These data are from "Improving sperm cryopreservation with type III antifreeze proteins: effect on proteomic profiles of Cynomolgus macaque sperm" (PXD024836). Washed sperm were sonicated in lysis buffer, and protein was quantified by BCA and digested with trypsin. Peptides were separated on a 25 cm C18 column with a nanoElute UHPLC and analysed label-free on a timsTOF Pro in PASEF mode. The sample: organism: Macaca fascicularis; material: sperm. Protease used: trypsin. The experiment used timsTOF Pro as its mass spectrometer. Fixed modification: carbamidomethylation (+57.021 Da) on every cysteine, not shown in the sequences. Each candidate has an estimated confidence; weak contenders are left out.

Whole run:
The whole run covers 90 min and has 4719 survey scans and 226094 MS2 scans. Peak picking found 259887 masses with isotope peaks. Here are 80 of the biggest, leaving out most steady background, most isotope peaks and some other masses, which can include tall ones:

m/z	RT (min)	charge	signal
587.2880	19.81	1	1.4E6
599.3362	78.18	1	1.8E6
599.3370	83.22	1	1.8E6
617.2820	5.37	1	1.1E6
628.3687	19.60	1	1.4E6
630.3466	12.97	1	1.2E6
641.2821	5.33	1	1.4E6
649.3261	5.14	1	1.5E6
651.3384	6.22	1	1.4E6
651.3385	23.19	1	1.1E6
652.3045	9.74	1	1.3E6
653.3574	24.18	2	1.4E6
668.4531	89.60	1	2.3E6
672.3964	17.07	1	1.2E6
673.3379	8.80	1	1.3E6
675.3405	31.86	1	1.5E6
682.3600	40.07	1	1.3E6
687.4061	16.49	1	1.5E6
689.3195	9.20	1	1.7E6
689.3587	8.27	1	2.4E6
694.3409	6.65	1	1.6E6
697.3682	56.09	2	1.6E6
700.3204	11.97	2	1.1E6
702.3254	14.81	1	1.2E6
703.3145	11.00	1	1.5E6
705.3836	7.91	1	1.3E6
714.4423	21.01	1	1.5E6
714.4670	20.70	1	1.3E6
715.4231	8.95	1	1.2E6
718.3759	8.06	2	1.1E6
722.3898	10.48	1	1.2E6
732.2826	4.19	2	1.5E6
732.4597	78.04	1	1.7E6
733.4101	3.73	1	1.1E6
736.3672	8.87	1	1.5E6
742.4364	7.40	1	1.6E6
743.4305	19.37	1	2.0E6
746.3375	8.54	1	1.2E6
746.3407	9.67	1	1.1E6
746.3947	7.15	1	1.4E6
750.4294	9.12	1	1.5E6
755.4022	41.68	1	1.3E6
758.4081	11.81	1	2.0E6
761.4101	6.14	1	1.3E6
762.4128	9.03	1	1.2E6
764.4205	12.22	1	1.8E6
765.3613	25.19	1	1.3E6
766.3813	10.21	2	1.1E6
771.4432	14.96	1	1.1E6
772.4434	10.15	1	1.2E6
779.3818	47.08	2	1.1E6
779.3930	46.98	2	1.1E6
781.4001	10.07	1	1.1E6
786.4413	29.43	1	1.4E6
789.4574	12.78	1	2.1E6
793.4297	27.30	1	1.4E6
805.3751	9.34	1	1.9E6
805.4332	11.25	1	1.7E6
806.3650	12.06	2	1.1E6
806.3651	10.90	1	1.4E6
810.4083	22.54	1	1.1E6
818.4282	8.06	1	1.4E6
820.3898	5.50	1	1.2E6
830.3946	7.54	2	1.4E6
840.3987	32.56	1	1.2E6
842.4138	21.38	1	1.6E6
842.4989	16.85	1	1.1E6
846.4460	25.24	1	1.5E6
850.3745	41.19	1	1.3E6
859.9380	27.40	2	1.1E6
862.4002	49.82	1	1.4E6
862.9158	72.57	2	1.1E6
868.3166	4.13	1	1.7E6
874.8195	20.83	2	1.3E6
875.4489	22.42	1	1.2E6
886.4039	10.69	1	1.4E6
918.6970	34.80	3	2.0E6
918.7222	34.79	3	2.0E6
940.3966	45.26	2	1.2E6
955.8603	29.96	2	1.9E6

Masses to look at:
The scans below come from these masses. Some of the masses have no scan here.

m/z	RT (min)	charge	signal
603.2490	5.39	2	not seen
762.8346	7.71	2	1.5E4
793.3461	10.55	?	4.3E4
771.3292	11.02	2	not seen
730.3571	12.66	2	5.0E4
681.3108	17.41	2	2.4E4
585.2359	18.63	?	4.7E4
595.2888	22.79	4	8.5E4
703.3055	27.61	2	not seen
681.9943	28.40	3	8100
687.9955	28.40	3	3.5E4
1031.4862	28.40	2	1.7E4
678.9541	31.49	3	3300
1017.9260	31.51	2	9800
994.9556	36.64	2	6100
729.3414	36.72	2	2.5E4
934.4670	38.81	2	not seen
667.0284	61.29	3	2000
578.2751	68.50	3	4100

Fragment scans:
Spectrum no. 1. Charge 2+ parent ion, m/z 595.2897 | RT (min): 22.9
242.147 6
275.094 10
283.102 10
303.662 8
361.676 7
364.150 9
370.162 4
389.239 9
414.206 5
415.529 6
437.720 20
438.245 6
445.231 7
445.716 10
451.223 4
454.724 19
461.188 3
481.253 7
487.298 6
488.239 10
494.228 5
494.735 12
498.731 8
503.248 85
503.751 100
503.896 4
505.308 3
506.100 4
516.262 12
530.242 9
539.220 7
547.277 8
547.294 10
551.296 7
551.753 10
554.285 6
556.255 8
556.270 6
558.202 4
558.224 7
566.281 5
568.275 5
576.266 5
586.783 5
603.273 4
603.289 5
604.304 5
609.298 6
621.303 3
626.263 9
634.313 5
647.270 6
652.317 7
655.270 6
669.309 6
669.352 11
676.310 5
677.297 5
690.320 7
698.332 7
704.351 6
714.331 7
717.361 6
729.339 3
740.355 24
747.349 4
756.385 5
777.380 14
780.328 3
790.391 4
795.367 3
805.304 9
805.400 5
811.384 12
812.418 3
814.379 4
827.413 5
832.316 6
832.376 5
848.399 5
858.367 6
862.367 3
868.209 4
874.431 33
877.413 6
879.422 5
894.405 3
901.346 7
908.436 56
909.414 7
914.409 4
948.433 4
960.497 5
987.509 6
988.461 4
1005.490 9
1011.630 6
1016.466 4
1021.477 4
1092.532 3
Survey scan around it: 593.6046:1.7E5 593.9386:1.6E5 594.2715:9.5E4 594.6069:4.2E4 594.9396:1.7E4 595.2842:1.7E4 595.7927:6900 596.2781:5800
Ranking:
1) PSPPAHSGFHR (prob. 0.99)
Fragment annotation: 361.676 y6-18^2 | 445.716 y8-18^2 | 454.724 y8^2 | 494.735 y9-17^2 | 503.248 y9^2 | 503.751 y9^2 13C | 516.262 y4 | 586.783 precursor-17^2 | 603.289 y5 | 740.355 y6 | 811.384 y7 | 908.436 y8 | 988.461 y9-17 | 1005.490 y9 | 1092.532 y10

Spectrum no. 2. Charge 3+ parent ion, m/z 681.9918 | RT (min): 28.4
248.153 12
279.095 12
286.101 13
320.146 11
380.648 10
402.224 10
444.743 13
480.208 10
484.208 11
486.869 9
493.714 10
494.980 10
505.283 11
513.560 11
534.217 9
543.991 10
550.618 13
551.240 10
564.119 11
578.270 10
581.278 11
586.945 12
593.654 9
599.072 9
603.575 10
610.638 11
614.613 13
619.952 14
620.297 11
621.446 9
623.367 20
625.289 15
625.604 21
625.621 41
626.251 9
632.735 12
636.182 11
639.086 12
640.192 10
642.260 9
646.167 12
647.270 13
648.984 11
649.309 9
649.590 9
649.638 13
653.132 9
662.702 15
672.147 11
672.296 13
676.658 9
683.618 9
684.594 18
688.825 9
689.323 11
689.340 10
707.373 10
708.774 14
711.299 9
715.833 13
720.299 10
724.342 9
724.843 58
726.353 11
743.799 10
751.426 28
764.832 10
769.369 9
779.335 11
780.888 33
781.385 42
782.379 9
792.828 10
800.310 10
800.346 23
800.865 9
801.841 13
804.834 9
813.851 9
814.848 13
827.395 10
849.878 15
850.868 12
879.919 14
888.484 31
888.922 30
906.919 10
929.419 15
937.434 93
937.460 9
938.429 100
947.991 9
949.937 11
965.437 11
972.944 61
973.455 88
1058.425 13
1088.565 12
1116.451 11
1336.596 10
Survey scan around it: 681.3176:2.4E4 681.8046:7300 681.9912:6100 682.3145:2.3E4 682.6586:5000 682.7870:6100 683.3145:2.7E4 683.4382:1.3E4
Ranking:
1) VAD[-18.0106]SELACEQAHQYLVTK (prob. 0.35)
2) VADS[-18.0106]ELACEQAHQYLVTK (prob. 0.30)
3) VADSE[-18.0106]LACEQAHQYLVTK (prob. 0.25)
Fragment annotation under the best match: 248.153 y2 | 444.743 y7^2 | 623.367 y5 | 625.289 y16^3 | 647.270 b12^2 | 688.825 y11^2 | 689.323 y11^2 13C | 711.299 b13^2 | 715.833 y12-17^2 | 724.342 y12^2 | 751.426 y6 | 780.888 y13^2 | 781.385 y13^2 13C | 792.828 b14^2 | 879.919 y15-18^2 | 888.484 y7 | 888.922 y15^2 | 937.434 y16^2 | 972.944 y17^2

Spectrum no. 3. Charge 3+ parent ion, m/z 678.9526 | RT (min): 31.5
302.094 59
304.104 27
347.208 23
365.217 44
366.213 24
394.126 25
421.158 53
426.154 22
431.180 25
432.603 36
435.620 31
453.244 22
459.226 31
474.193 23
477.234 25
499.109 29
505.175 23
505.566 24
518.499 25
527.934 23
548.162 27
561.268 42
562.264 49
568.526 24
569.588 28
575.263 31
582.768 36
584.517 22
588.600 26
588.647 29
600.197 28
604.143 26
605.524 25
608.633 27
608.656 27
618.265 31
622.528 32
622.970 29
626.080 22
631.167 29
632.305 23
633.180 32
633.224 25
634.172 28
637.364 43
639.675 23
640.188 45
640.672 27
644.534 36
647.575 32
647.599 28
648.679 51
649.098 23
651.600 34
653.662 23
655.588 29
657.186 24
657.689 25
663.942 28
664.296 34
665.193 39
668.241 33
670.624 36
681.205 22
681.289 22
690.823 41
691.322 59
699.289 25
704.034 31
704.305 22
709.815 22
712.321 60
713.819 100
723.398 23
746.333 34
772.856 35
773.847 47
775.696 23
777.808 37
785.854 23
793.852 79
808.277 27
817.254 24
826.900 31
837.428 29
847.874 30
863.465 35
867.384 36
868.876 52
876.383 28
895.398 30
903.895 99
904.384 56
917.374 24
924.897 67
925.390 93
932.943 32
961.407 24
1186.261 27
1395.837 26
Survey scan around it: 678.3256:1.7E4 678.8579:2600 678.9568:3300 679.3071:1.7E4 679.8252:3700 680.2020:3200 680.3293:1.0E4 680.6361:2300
Ranking:
1) GEDFYCVTCHETKFAK[+43.0058] (prob. 0.30)
2) GEDFYCVTCHETK[+43.0058]FAK (prob. 0.05)
Fragment annotation under the best match: 302.094 b3 | 582.768 y9^2 | 632.305 y10^2 | 637.364 y5 | 712.321 y11^2 | 793.852 y12^2 | 867.384 y13^2 | 924.897 y14^2

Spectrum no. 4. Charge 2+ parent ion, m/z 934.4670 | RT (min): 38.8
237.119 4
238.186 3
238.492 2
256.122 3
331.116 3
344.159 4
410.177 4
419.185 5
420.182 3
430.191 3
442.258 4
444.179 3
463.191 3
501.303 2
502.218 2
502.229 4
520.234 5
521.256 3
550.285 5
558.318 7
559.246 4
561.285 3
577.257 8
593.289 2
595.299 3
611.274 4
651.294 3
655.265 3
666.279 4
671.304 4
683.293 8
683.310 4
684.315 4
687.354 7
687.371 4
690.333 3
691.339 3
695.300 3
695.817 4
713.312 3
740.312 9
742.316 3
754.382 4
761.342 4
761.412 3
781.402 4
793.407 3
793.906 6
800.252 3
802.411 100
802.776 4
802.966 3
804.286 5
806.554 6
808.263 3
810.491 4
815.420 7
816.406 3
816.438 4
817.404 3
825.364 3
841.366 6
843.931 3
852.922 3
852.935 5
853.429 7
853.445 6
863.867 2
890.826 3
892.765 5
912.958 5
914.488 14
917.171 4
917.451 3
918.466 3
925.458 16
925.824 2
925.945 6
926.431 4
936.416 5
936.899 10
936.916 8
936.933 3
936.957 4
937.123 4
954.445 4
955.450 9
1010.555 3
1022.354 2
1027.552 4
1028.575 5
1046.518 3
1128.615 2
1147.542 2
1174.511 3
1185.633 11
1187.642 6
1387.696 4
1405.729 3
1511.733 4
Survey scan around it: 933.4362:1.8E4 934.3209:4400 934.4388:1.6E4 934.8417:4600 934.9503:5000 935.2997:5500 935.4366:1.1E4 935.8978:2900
Ranking: not identified

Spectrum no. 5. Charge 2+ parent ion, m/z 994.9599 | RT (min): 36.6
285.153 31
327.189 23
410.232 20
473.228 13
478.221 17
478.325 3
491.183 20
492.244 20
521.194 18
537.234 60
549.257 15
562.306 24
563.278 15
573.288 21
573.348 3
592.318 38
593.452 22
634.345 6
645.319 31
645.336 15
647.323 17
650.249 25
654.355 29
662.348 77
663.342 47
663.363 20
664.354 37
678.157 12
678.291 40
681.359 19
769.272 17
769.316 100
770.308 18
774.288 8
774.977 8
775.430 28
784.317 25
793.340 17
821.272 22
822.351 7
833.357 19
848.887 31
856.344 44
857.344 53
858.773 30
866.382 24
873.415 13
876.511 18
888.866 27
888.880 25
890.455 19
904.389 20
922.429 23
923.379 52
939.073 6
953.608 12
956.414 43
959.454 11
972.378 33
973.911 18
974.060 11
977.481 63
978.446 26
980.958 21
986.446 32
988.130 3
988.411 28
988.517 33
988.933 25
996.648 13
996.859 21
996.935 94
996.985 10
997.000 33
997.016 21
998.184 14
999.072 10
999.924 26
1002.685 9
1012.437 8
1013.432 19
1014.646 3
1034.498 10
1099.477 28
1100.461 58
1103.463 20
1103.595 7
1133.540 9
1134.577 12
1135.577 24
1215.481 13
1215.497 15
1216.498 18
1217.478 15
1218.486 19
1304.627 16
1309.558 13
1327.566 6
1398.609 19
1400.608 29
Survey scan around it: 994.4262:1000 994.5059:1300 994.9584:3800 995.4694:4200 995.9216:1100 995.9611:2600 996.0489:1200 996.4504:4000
Ranking:
1) LVNTYALDSGVSTMNEM[+15.9949]K (prob. 0.90)
2) LVNTYALDSGVSTM[+15.9949]NEMK (prob. 0.10)
Fragment annotation under the best match: 410.232 b4-18 | 473.228 y4-64 | 537.234 y4 | 573.288 b5-18 | 645.319 b6-17 | 650.249 y5-18 | 662.348 b6 | 769.316 y6 | 775.430 b7 | 856.344 y7 | 873.415 b8-17 | 888.880 y16^2 | 890.455 b8 | 977.481 b9 | 986.446 precursor-17^2 | 1012.437 y9 | 1034.498 b10 | 1099.477 y10 | 1304.627 b13-17 | 1309.558 y12-18 | 1327.566 y12 | 1398.609 y13

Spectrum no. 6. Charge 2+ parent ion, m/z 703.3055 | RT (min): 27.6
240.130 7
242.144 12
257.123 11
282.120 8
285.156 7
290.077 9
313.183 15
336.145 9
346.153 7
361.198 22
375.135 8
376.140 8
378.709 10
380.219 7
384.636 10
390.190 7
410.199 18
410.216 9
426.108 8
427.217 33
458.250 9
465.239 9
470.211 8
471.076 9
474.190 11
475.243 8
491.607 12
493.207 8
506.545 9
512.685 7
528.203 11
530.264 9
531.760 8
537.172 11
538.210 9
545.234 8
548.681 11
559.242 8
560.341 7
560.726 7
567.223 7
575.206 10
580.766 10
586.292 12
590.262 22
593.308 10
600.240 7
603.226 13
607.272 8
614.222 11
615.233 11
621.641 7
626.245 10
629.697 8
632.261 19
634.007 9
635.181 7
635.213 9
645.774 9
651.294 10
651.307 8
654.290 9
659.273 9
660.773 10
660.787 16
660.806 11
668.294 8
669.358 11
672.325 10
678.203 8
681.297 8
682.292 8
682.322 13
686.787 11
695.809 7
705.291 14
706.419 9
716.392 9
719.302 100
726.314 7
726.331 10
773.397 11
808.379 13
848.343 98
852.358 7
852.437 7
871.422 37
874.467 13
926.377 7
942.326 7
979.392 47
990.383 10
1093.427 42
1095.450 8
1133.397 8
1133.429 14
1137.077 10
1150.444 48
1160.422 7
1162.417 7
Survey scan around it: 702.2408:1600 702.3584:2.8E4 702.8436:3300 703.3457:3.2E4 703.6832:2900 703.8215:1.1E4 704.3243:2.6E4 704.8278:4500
Ranking:
1) AALGNMEEDNWR (prob. 0.99)
Fragment annotation: 313.183 b4 | 361.198 y2 | 410.199 b5-17 | 538.210 y8-18^2 | 590.262 y4 | 632.261 y10^2 | 659.273 y11-17^2 | 719.302 y5 | 848.343 y6 | 979.392 y7 | 1093.427 y8 | 1133.429 y9-17 | 1150.444 y9

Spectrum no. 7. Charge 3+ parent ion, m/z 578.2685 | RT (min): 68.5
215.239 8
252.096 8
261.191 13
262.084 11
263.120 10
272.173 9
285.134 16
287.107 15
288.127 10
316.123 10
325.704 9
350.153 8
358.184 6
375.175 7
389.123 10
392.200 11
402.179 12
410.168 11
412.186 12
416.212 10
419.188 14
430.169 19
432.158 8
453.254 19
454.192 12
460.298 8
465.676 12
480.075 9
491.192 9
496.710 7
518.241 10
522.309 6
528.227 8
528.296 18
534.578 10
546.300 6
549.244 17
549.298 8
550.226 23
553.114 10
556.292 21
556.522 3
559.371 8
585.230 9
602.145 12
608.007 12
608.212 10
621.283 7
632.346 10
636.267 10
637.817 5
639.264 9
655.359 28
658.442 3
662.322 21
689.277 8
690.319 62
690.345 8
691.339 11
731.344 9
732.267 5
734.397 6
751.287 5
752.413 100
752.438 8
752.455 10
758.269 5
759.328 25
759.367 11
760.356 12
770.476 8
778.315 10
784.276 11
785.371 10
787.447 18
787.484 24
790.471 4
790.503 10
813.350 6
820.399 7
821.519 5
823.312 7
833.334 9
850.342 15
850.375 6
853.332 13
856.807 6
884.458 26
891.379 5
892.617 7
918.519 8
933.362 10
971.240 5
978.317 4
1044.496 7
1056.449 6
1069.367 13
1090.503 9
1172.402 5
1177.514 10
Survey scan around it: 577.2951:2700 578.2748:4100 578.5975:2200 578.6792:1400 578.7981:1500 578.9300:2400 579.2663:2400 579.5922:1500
Ranking:
1) QGFD[-18.0106]FLCMPVFHPR (prob. 0.80)
Fragment annotation: 272.173 y2 | 316.123 b3-17 | 392.200 y3-17 | 430.169 b4 | 556.292 y4 | 655.359 y5 | 662.322 a6 | 690.319 b6 | 752.413 y6 | 833.334 b7-17 | 850.342 b7 | 1177.514 b10

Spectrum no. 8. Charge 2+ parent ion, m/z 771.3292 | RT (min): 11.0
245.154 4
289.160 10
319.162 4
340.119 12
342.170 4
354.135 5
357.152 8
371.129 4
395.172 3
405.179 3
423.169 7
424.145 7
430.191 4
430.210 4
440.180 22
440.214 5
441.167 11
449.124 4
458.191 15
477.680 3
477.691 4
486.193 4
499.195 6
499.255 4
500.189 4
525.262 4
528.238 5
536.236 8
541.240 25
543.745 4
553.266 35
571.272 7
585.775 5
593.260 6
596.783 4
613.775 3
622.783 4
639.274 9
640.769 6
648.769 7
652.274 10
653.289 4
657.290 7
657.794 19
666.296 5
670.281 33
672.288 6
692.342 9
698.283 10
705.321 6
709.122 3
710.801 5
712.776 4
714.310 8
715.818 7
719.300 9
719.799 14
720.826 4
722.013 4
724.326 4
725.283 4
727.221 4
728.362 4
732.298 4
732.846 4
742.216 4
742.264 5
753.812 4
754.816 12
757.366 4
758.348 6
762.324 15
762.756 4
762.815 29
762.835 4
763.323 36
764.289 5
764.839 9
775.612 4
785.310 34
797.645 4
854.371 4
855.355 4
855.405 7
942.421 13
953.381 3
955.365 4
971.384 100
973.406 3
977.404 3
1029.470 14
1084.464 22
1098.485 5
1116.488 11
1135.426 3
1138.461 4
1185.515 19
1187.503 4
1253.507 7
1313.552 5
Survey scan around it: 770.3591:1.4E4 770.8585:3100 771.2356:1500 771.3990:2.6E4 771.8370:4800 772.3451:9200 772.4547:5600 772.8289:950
Ranking:
1) NNQTIWDEHDNR (prob. 0.99)
Fragment annotation: 289.160 y2 | 340.119 b3-17 | 357.152 b3 | 440.180 b4-18 | 441.167 b4-17 | 458.191 b4 | 477.691 y7-17^2 | 486.193 y7^2 | 541.240 y4 | 553.266 b5-18 | 571.272 b5 | 593.260 y9^2 | 648.769 y10-17^2 | 652.274 y5-18 | 657.290 y10^2 | 670.281 y5 | 714.310 y11^2 | 757.366 b6 | 762.324 precursor-18^2 | 762.815 precursor-17^2 | 763.323 precursor-17^2 13C | 785.310 y6 | 854.371 b7-18 | 855.355 b7-17 | 953.381 y7-18 | 971.384 y7 | 1084.464 y8 | 1138.461 b9 | 1185.515 y9 | 1253.507 b10 | 1313.552 y10

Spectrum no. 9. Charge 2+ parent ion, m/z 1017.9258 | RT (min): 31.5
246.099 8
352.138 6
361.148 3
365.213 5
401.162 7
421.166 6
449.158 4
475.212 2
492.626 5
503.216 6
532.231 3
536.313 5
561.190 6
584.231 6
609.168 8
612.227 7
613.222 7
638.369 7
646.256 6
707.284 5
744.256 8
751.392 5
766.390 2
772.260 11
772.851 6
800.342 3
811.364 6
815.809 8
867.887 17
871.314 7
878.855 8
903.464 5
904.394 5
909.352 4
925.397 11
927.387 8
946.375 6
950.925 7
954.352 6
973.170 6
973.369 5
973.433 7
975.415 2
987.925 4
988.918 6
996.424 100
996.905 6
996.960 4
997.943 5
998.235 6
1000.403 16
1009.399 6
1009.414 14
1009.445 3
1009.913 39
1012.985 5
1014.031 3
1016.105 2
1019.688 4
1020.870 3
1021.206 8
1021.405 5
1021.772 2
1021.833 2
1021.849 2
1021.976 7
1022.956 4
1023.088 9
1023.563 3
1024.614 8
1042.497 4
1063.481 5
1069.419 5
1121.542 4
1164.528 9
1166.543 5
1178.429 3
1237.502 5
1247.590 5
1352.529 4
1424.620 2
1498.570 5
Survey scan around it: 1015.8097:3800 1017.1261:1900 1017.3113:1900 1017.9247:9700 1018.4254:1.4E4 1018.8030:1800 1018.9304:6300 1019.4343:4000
Ranking:
1) GEDFYCVTCHETK[+43.0058]FAK (prob. 0.40)
Fragment annotation: 365.213 y3 | 421.166 a4 | 449.158 b4 | 536.313 y4 | 612.227 b5 | 744.256 a6 | 766.390 y6 | 772.260 b6 | 871.314 b7 | 903.464 y7 | 909.352 b14^2 | 954.352 b8-18 | 1009.414 precursor-17^2 | 1063.481 y8 | 1164.528 y9

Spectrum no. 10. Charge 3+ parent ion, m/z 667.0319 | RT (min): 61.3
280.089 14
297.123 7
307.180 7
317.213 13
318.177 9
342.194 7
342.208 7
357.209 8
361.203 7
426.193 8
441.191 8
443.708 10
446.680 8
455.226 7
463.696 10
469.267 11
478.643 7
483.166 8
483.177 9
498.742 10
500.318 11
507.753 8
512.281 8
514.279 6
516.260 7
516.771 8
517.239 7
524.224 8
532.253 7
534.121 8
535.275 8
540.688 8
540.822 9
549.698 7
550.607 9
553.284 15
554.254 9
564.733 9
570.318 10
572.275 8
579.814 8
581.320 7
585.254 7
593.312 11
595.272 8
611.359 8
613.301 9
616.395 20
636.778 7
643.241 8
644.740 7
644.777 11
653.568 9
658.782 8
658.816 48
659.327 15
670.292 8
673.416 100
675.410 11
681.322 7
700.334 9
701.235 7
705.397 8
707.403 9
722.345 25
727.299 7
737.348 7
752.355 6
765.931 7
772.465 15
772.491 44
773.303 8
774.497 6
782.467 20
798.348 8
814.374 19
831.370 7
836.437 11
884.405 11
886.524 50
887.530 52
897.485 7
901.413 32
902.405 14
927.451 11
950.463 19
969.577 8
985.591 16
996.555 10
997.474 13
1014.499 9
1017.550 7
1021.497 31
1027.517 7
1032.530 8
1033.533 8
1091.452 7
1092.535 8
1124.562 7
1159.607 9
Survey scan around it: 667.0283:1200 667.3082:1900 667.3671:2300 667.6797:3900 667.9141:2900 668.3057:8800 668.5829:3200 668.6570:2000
Ranking:
1) AMIQQQGGSIVNVGSIVGLK (prob. 0.99)
Fragment annotation: 317.213 y3 | 357.209 GSIV internal | 572.275 b5 | 616.395 y6 | 673.416 y7 | 700.334 b6 | 705.397 y15-18^2 | 772.491 y8 | 814.374 b8 | 886.524 y9 | 887.530 y9 13C | 901.413 b9 | 985.591 y10 | 997.474 b10-17 | 1014.499 b10

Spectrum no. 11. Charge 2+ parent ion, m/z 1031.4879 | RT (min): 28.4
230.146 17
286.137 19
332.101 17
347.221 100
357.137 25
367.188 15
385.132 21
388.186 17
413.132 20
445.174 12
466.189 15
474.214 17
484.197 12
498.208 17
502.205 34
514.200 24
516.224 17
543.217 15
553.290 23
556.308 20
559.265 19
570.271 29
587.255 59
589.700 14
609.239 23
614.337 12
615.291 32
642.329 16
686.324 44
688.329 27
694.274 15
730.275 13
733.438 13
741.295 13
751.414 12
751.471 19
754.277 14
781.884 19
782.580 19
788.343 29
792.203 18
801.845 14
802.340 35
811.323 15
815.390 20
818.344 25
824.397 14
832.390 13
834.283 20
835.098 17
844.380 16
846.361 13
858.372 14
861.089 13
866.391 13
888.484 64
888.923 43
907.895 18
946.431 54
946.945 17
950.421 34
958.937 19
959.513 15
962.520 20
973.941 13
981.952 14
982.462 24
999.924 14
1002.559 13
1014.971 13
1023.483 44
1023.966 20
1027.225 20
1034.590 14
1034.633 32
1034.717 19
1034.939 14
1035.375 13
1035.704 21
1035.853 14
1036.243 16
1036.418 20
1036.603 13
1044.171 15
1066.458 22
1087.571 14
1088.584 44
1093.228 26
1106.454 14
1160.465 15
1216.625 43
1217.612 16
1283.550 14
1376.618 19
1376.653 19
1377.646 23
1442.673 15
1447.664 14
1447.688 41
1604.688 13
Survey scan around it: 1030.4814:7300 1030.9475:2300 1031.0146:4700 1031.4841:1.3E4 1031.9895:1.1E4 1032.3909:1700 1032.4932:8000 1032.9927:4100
Ranking:
1) VADSELACEQAHQYLVTK (prob. 0.99)
Fragment annotation: 230.146 y2-18 | 286.137 b3 | 347.221 y3 | 474.214 a5 | 484.197 b5-18 | 502.205 b5 | 615.291 b6 | 686.324 b7 | 733.438 y6-18 | 751.414 y6 | 801.845 b14^2 | 846.361 b8 | 858.372 b15^2 | 888.484 y7 | 888.923 y15^2 | 907.895 b16^2 | 946.431 y16^2 | 959.513 y8 | 981.952 y17^2 | 982.462 y17^2 13C | 1087.571 y9 | 1216.625 y10 | 1376.653 y11 | 1377.646 y11 13C | 1447.688 y12

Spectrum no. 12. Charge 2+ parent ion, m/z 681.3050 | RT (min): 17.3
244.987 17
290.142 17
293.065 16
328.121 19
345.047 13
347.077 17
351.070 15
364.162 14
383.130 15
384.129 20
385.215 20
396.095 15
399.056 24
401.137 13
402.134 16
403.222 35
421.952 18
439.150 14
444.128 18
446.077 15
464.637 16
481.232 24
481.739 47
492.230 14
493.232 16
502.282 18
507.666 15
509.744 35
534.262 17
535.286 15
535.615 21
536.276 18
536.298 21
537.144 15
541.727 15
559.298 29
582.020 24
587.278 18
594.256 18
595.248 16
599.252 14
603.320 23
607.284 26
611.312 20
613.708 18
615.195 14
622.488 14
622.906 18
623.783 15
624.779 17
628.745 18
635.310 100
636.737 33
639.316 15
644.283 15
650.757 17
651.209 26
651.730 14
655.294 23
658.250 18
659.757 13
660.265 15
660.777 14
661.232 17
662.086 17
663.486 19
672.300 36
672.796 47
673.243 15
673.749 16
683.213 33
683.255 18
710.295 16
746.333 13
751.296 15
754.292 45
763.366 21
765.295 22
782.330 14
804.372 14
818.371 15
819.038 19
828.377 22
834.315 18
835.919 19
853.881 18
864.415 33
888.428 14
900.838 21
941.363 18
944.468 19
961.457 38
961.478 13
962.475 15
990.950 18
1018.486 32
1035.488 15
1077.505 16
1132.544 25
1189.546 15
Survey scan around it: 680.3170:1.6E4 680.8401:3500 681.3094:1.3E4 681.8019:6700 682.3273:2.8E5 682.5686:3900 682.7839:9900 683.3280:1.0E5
Ranking:
1) GDGGGGPTQTMLDR (prob. 0.99)
Fragment annotation: 290.142 y2 | 383.130 b6-18 | 385.215 y3-18 | 401.137 b6 | 403.222 y3 | 481.232 y8^2 | 509.744 y9^2 | 534.262 y4 | 635.310 y5 | 644.283 y13-17^2 | 672.300 precursor-18^2 | 672.796 precursor-17^2 | 746.333 y6-17 | 763.366 y6 | 864.415 y7 | 941.363 b11-18 | 961.457 y8 | 1018.486 y9 | 1189.546 y12

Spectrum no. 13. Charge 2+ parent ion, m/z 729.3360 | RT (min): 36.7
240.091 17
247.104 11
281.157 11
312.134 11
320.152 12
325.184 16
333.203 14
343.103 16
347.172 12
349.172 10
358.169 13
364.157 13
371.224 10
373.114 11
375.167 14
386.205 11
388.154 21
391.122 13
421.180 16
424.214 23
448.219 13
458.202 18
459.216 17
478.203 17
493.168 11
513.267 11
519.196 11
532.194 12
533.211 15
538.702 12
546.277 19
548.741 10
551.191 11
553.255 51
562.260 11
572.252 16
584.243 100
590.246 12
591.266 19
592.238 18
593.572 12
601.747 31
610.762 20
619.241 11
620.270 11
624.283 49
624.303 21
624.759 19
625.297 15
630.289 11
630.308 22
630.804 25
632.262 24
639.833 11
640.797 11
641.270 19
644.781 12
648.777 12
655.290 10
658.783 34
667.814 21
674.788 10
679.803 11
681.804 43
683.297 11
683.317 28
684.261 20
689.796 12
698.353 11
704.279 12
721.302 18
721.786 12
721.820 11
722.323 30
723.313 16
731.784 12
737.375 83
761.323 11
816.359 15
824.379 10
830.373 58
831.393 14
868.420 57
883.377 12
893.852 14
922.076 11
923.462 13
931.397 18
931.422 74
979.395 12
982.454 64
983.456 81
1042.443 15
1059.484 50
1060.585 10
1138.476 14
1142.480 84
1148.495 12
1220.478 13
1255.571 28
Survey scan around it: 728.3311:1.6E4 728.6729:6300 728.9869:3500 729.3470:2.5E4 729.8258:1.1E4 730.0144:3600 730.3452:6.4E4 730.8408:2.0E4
Ranking:
1) TTLCNMLAENYK (prob. 0.99)
Fragment annotation: 375.167 TLC internal | 424.214 y3 | 458.202 b4-18 | 519.196 LCNM internal | 553.255 y4 | 562.260 a5 | 572.252 b5-18 | 590.246 b5 | 624.303 y5 | 704.279 b6-17 | 721.302 b6 | 737.375 y6 | 816.359 b7-18 | 868.420 y7 | 982.454 y8 | 1142.480 y9 | 1148.495 b10 | 1255.571 y10

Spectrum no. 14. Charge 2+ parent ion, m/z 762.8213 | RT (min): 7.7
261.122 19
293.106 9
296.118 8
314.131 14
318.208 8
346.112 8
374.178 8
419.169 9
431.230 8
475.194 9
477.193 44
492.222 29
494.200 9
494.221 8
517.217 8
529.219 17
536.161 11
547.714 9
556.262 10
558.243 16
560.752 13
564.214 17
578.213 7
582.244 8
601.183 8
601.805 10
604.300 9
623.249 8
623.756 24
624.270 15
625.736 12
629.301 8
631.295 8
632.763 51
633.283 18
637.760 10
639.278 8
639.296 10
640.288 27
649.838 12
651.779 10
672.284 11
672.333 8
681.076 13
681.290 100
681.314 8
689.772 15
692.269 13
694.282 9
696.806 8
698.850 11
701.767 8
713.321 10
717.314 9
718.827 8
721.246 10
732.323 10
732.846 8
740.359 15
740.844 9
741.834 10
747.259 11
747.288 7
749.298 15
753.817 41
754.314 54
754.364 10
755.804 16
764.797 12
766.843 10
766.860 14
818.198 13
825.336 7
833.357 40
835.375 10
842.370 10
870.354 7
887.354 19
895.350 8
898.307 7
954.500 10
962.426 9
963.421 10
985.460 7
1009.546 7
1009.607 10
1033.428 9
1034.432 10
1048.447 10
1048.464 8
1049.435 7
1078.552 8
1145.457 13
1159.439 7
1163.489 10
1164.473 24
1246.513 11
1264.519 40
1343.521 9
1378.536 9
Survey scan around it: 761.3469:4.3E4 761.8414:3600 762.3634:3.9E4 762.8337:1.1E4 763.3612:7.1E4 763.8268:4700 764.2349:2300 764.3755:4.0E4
Ranking:
1) YPTDSQGHFCGQK (prob. 0.99)
Fragment annotation: 261.122 b2 | 314.131 PTD internal | 475.194 y4-17 | 477.193 b4 | 492.222 y4 | 517.217 b9^2 | 529.219 PTDSQ internal | 564.214 b5 | 582.244 y10^2 | 623.756 y11-18^2 | 624.270 y11-17^2 | 625.736 b11^2 | 632.763 y11^2 | 639.296 y5 | 672.284 y12-18^2 | 681.290 y12^2 | 689.772 b12^2 | 692.269 b6 | 749.298 b7 | 753.817 precursor-18^2 | 754.314 precursor-17^2 | 833.357 y7 | 1033.428 b9 | 1034.432 b9 13C | 1048.464 y9 | 1145.457 y10-18 | 1163.489 y10 | 1246.513 y11-18 | 1264.519 y11 | 1378.536 b12

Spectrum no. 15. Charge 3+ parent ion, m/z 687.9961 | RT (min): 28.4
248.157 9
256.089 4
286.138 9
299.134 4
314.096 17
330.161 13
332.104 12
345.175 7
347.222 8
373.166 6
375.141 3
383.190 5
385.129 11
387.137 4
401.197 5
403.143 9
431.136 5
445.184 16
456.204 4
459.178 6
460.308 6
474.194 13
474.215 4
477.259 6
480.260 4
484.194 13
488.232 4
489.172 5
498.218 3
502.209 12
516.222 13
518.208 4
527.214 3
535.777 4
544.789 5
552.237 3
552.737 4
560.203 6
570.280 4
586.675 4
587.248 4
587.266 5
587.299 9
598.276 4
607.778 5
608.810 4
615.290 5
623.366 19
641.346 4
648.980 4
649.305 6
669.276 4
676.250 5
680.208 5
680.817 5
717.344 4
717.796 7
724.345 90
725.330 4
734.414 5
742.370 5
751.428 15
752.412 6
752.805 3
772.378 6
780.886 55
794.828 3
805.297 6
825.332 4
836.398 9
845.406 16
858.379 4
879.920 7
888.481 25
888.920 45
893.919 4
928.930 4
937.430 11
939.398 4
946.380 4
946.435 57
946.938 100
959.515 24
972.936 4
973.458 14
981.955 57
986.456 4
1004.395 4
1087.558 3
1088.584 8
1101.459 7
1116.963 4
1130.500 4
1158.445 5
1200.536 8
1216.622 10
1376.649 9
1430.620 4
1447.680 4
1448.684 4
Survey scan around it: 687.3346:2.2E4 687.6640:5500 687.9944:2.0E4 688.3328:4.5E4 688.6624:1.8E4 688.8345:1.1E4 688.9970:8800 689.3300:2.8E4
The same neutral mass as scan 11, in a different charge state and at about the same time. Recurring here: that scan's y7, y8, y10, y11, y12, y15^2, y16^2 and y17^2.
Ranking:
1) VADSELACEQAHQYLVTK (prob. 0.99)
Fragment annotation: 248.157 y2 | 286.138 b3 | 314.096 DSE-18 internal | 330.161 SEL internal | 332.104 DSE internal | 345.175 a4 | 347.222 y3 | 373.166 b4 | 401.197 SELA internal | 403.143 ADSE internal | 445.184 DSEL internal | 460.308 y4 | 474.194 ELAC internal | 474.215 a5 | 480.260 y8^2 | 484.194 b5-18 | 489.172 ACEQ internal | 502.209 b5 | 535.777 y9-17^2 | 587.299 a6 | 608.810 y10^2 | 615.290 b6 | 623.366 y5 | 724.345 y12^2 | 751.428 y6 | 772.378 y13-17^2 | 780.886 y13^2 | 836.398 y14-18^2 | 845.406 y14^2 | 858.379 b15^2 | 879.920 y15-18^2 | 888.481 y7 | 888.920 y15^2 | 937.430 y16-18^2 | 946.435 y16^2 | 946.938 y16^2 13C | 959.515 y8 | 972.936 y17-18^2 | 981.955 y17^2 | 1216.622 y10 | 1376.649 y11 | 1447.680 y12 | 1448.684 y12 13C

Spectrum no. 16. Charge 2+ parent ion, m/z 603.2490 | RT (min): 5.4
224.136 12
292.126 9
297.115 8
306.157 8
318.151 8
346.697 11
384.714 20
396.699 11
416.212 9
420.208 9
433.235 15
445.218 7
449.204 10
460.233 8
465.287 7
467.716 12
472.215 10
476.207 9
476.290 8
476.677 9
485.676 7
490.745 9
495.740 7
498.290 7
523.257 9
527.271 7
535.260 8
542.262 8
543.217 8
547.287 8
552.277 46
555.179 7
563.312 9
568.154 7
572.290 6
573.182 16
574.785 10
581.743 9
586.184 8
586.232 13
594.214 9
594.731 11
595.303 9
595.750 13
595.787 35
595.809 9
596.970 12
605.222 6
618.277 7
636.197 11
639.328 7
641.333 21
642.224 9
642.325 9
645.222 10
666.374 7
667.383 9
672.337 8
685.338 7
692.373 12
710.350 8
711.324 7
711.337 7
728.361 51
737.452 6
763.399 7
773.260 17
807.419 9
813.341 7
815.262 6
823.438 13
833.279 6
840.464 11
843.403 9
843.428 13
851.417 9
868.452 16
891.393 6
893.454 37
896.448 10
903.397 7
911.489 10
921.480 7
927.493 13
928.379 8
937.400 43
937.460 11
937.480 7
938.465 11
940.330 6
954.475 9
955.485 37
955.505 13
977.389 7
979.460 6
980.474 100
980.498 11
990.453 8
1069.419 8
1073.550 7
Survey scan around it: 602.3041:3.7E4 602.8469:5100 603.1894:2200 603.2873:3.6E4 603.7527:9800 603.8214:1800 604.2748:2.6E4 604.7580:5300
Ranking:
1) HMGSCAENTAK (prob. 0.40)
Fragment annotation: 416.212 y4-17 | 433.235 y4 | 485.676 b9-18^2 | 555.179 b5-18 | 573.182 b5 | 594.731 precursor-17^2 | 773.260 b7 | 937.400 y9

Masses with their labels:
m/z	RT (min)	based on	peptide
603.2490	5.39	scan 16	HMGSCAENTAK (only a guess)
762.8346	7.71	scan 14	YPTDSQGHFCGQK
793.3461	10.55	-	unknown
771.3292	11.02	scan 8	NNQTIWDEHDNR
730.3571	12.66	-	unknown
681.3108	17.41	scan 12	GDGGGGPTQTMLDR
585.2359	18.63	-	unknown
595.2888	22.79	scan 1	PSPPAHSGFHR
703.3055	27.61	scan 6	AALGNMEEDNWR
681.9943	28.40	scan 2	VAD[-18.0106]SELACEQAHQYLVTK (site uncertain)
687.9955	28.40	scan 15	VADSELACEQAHQYLVTK
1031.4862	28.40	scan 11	VADSELACEQAHQYLVTK
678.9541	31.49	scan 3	GEDFYCVTCHETKFAK[+43.0058] (only a guess)
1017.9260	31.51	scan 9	GEDFYCVTCHETK[+43.0058]FAK (only a guess)
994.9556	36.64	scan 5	LVNTYALDSGVSTMNEM[+15.9949]K (site uncertain)
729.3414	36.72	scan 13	TTLCNMLAENYK
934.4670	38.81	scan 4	unknown
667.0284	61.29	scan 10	AMIQQQGGSIVNVGSIVGLK
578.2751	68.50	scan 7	QGFD[-18.0106]FLCMPVFHPR (uncertain)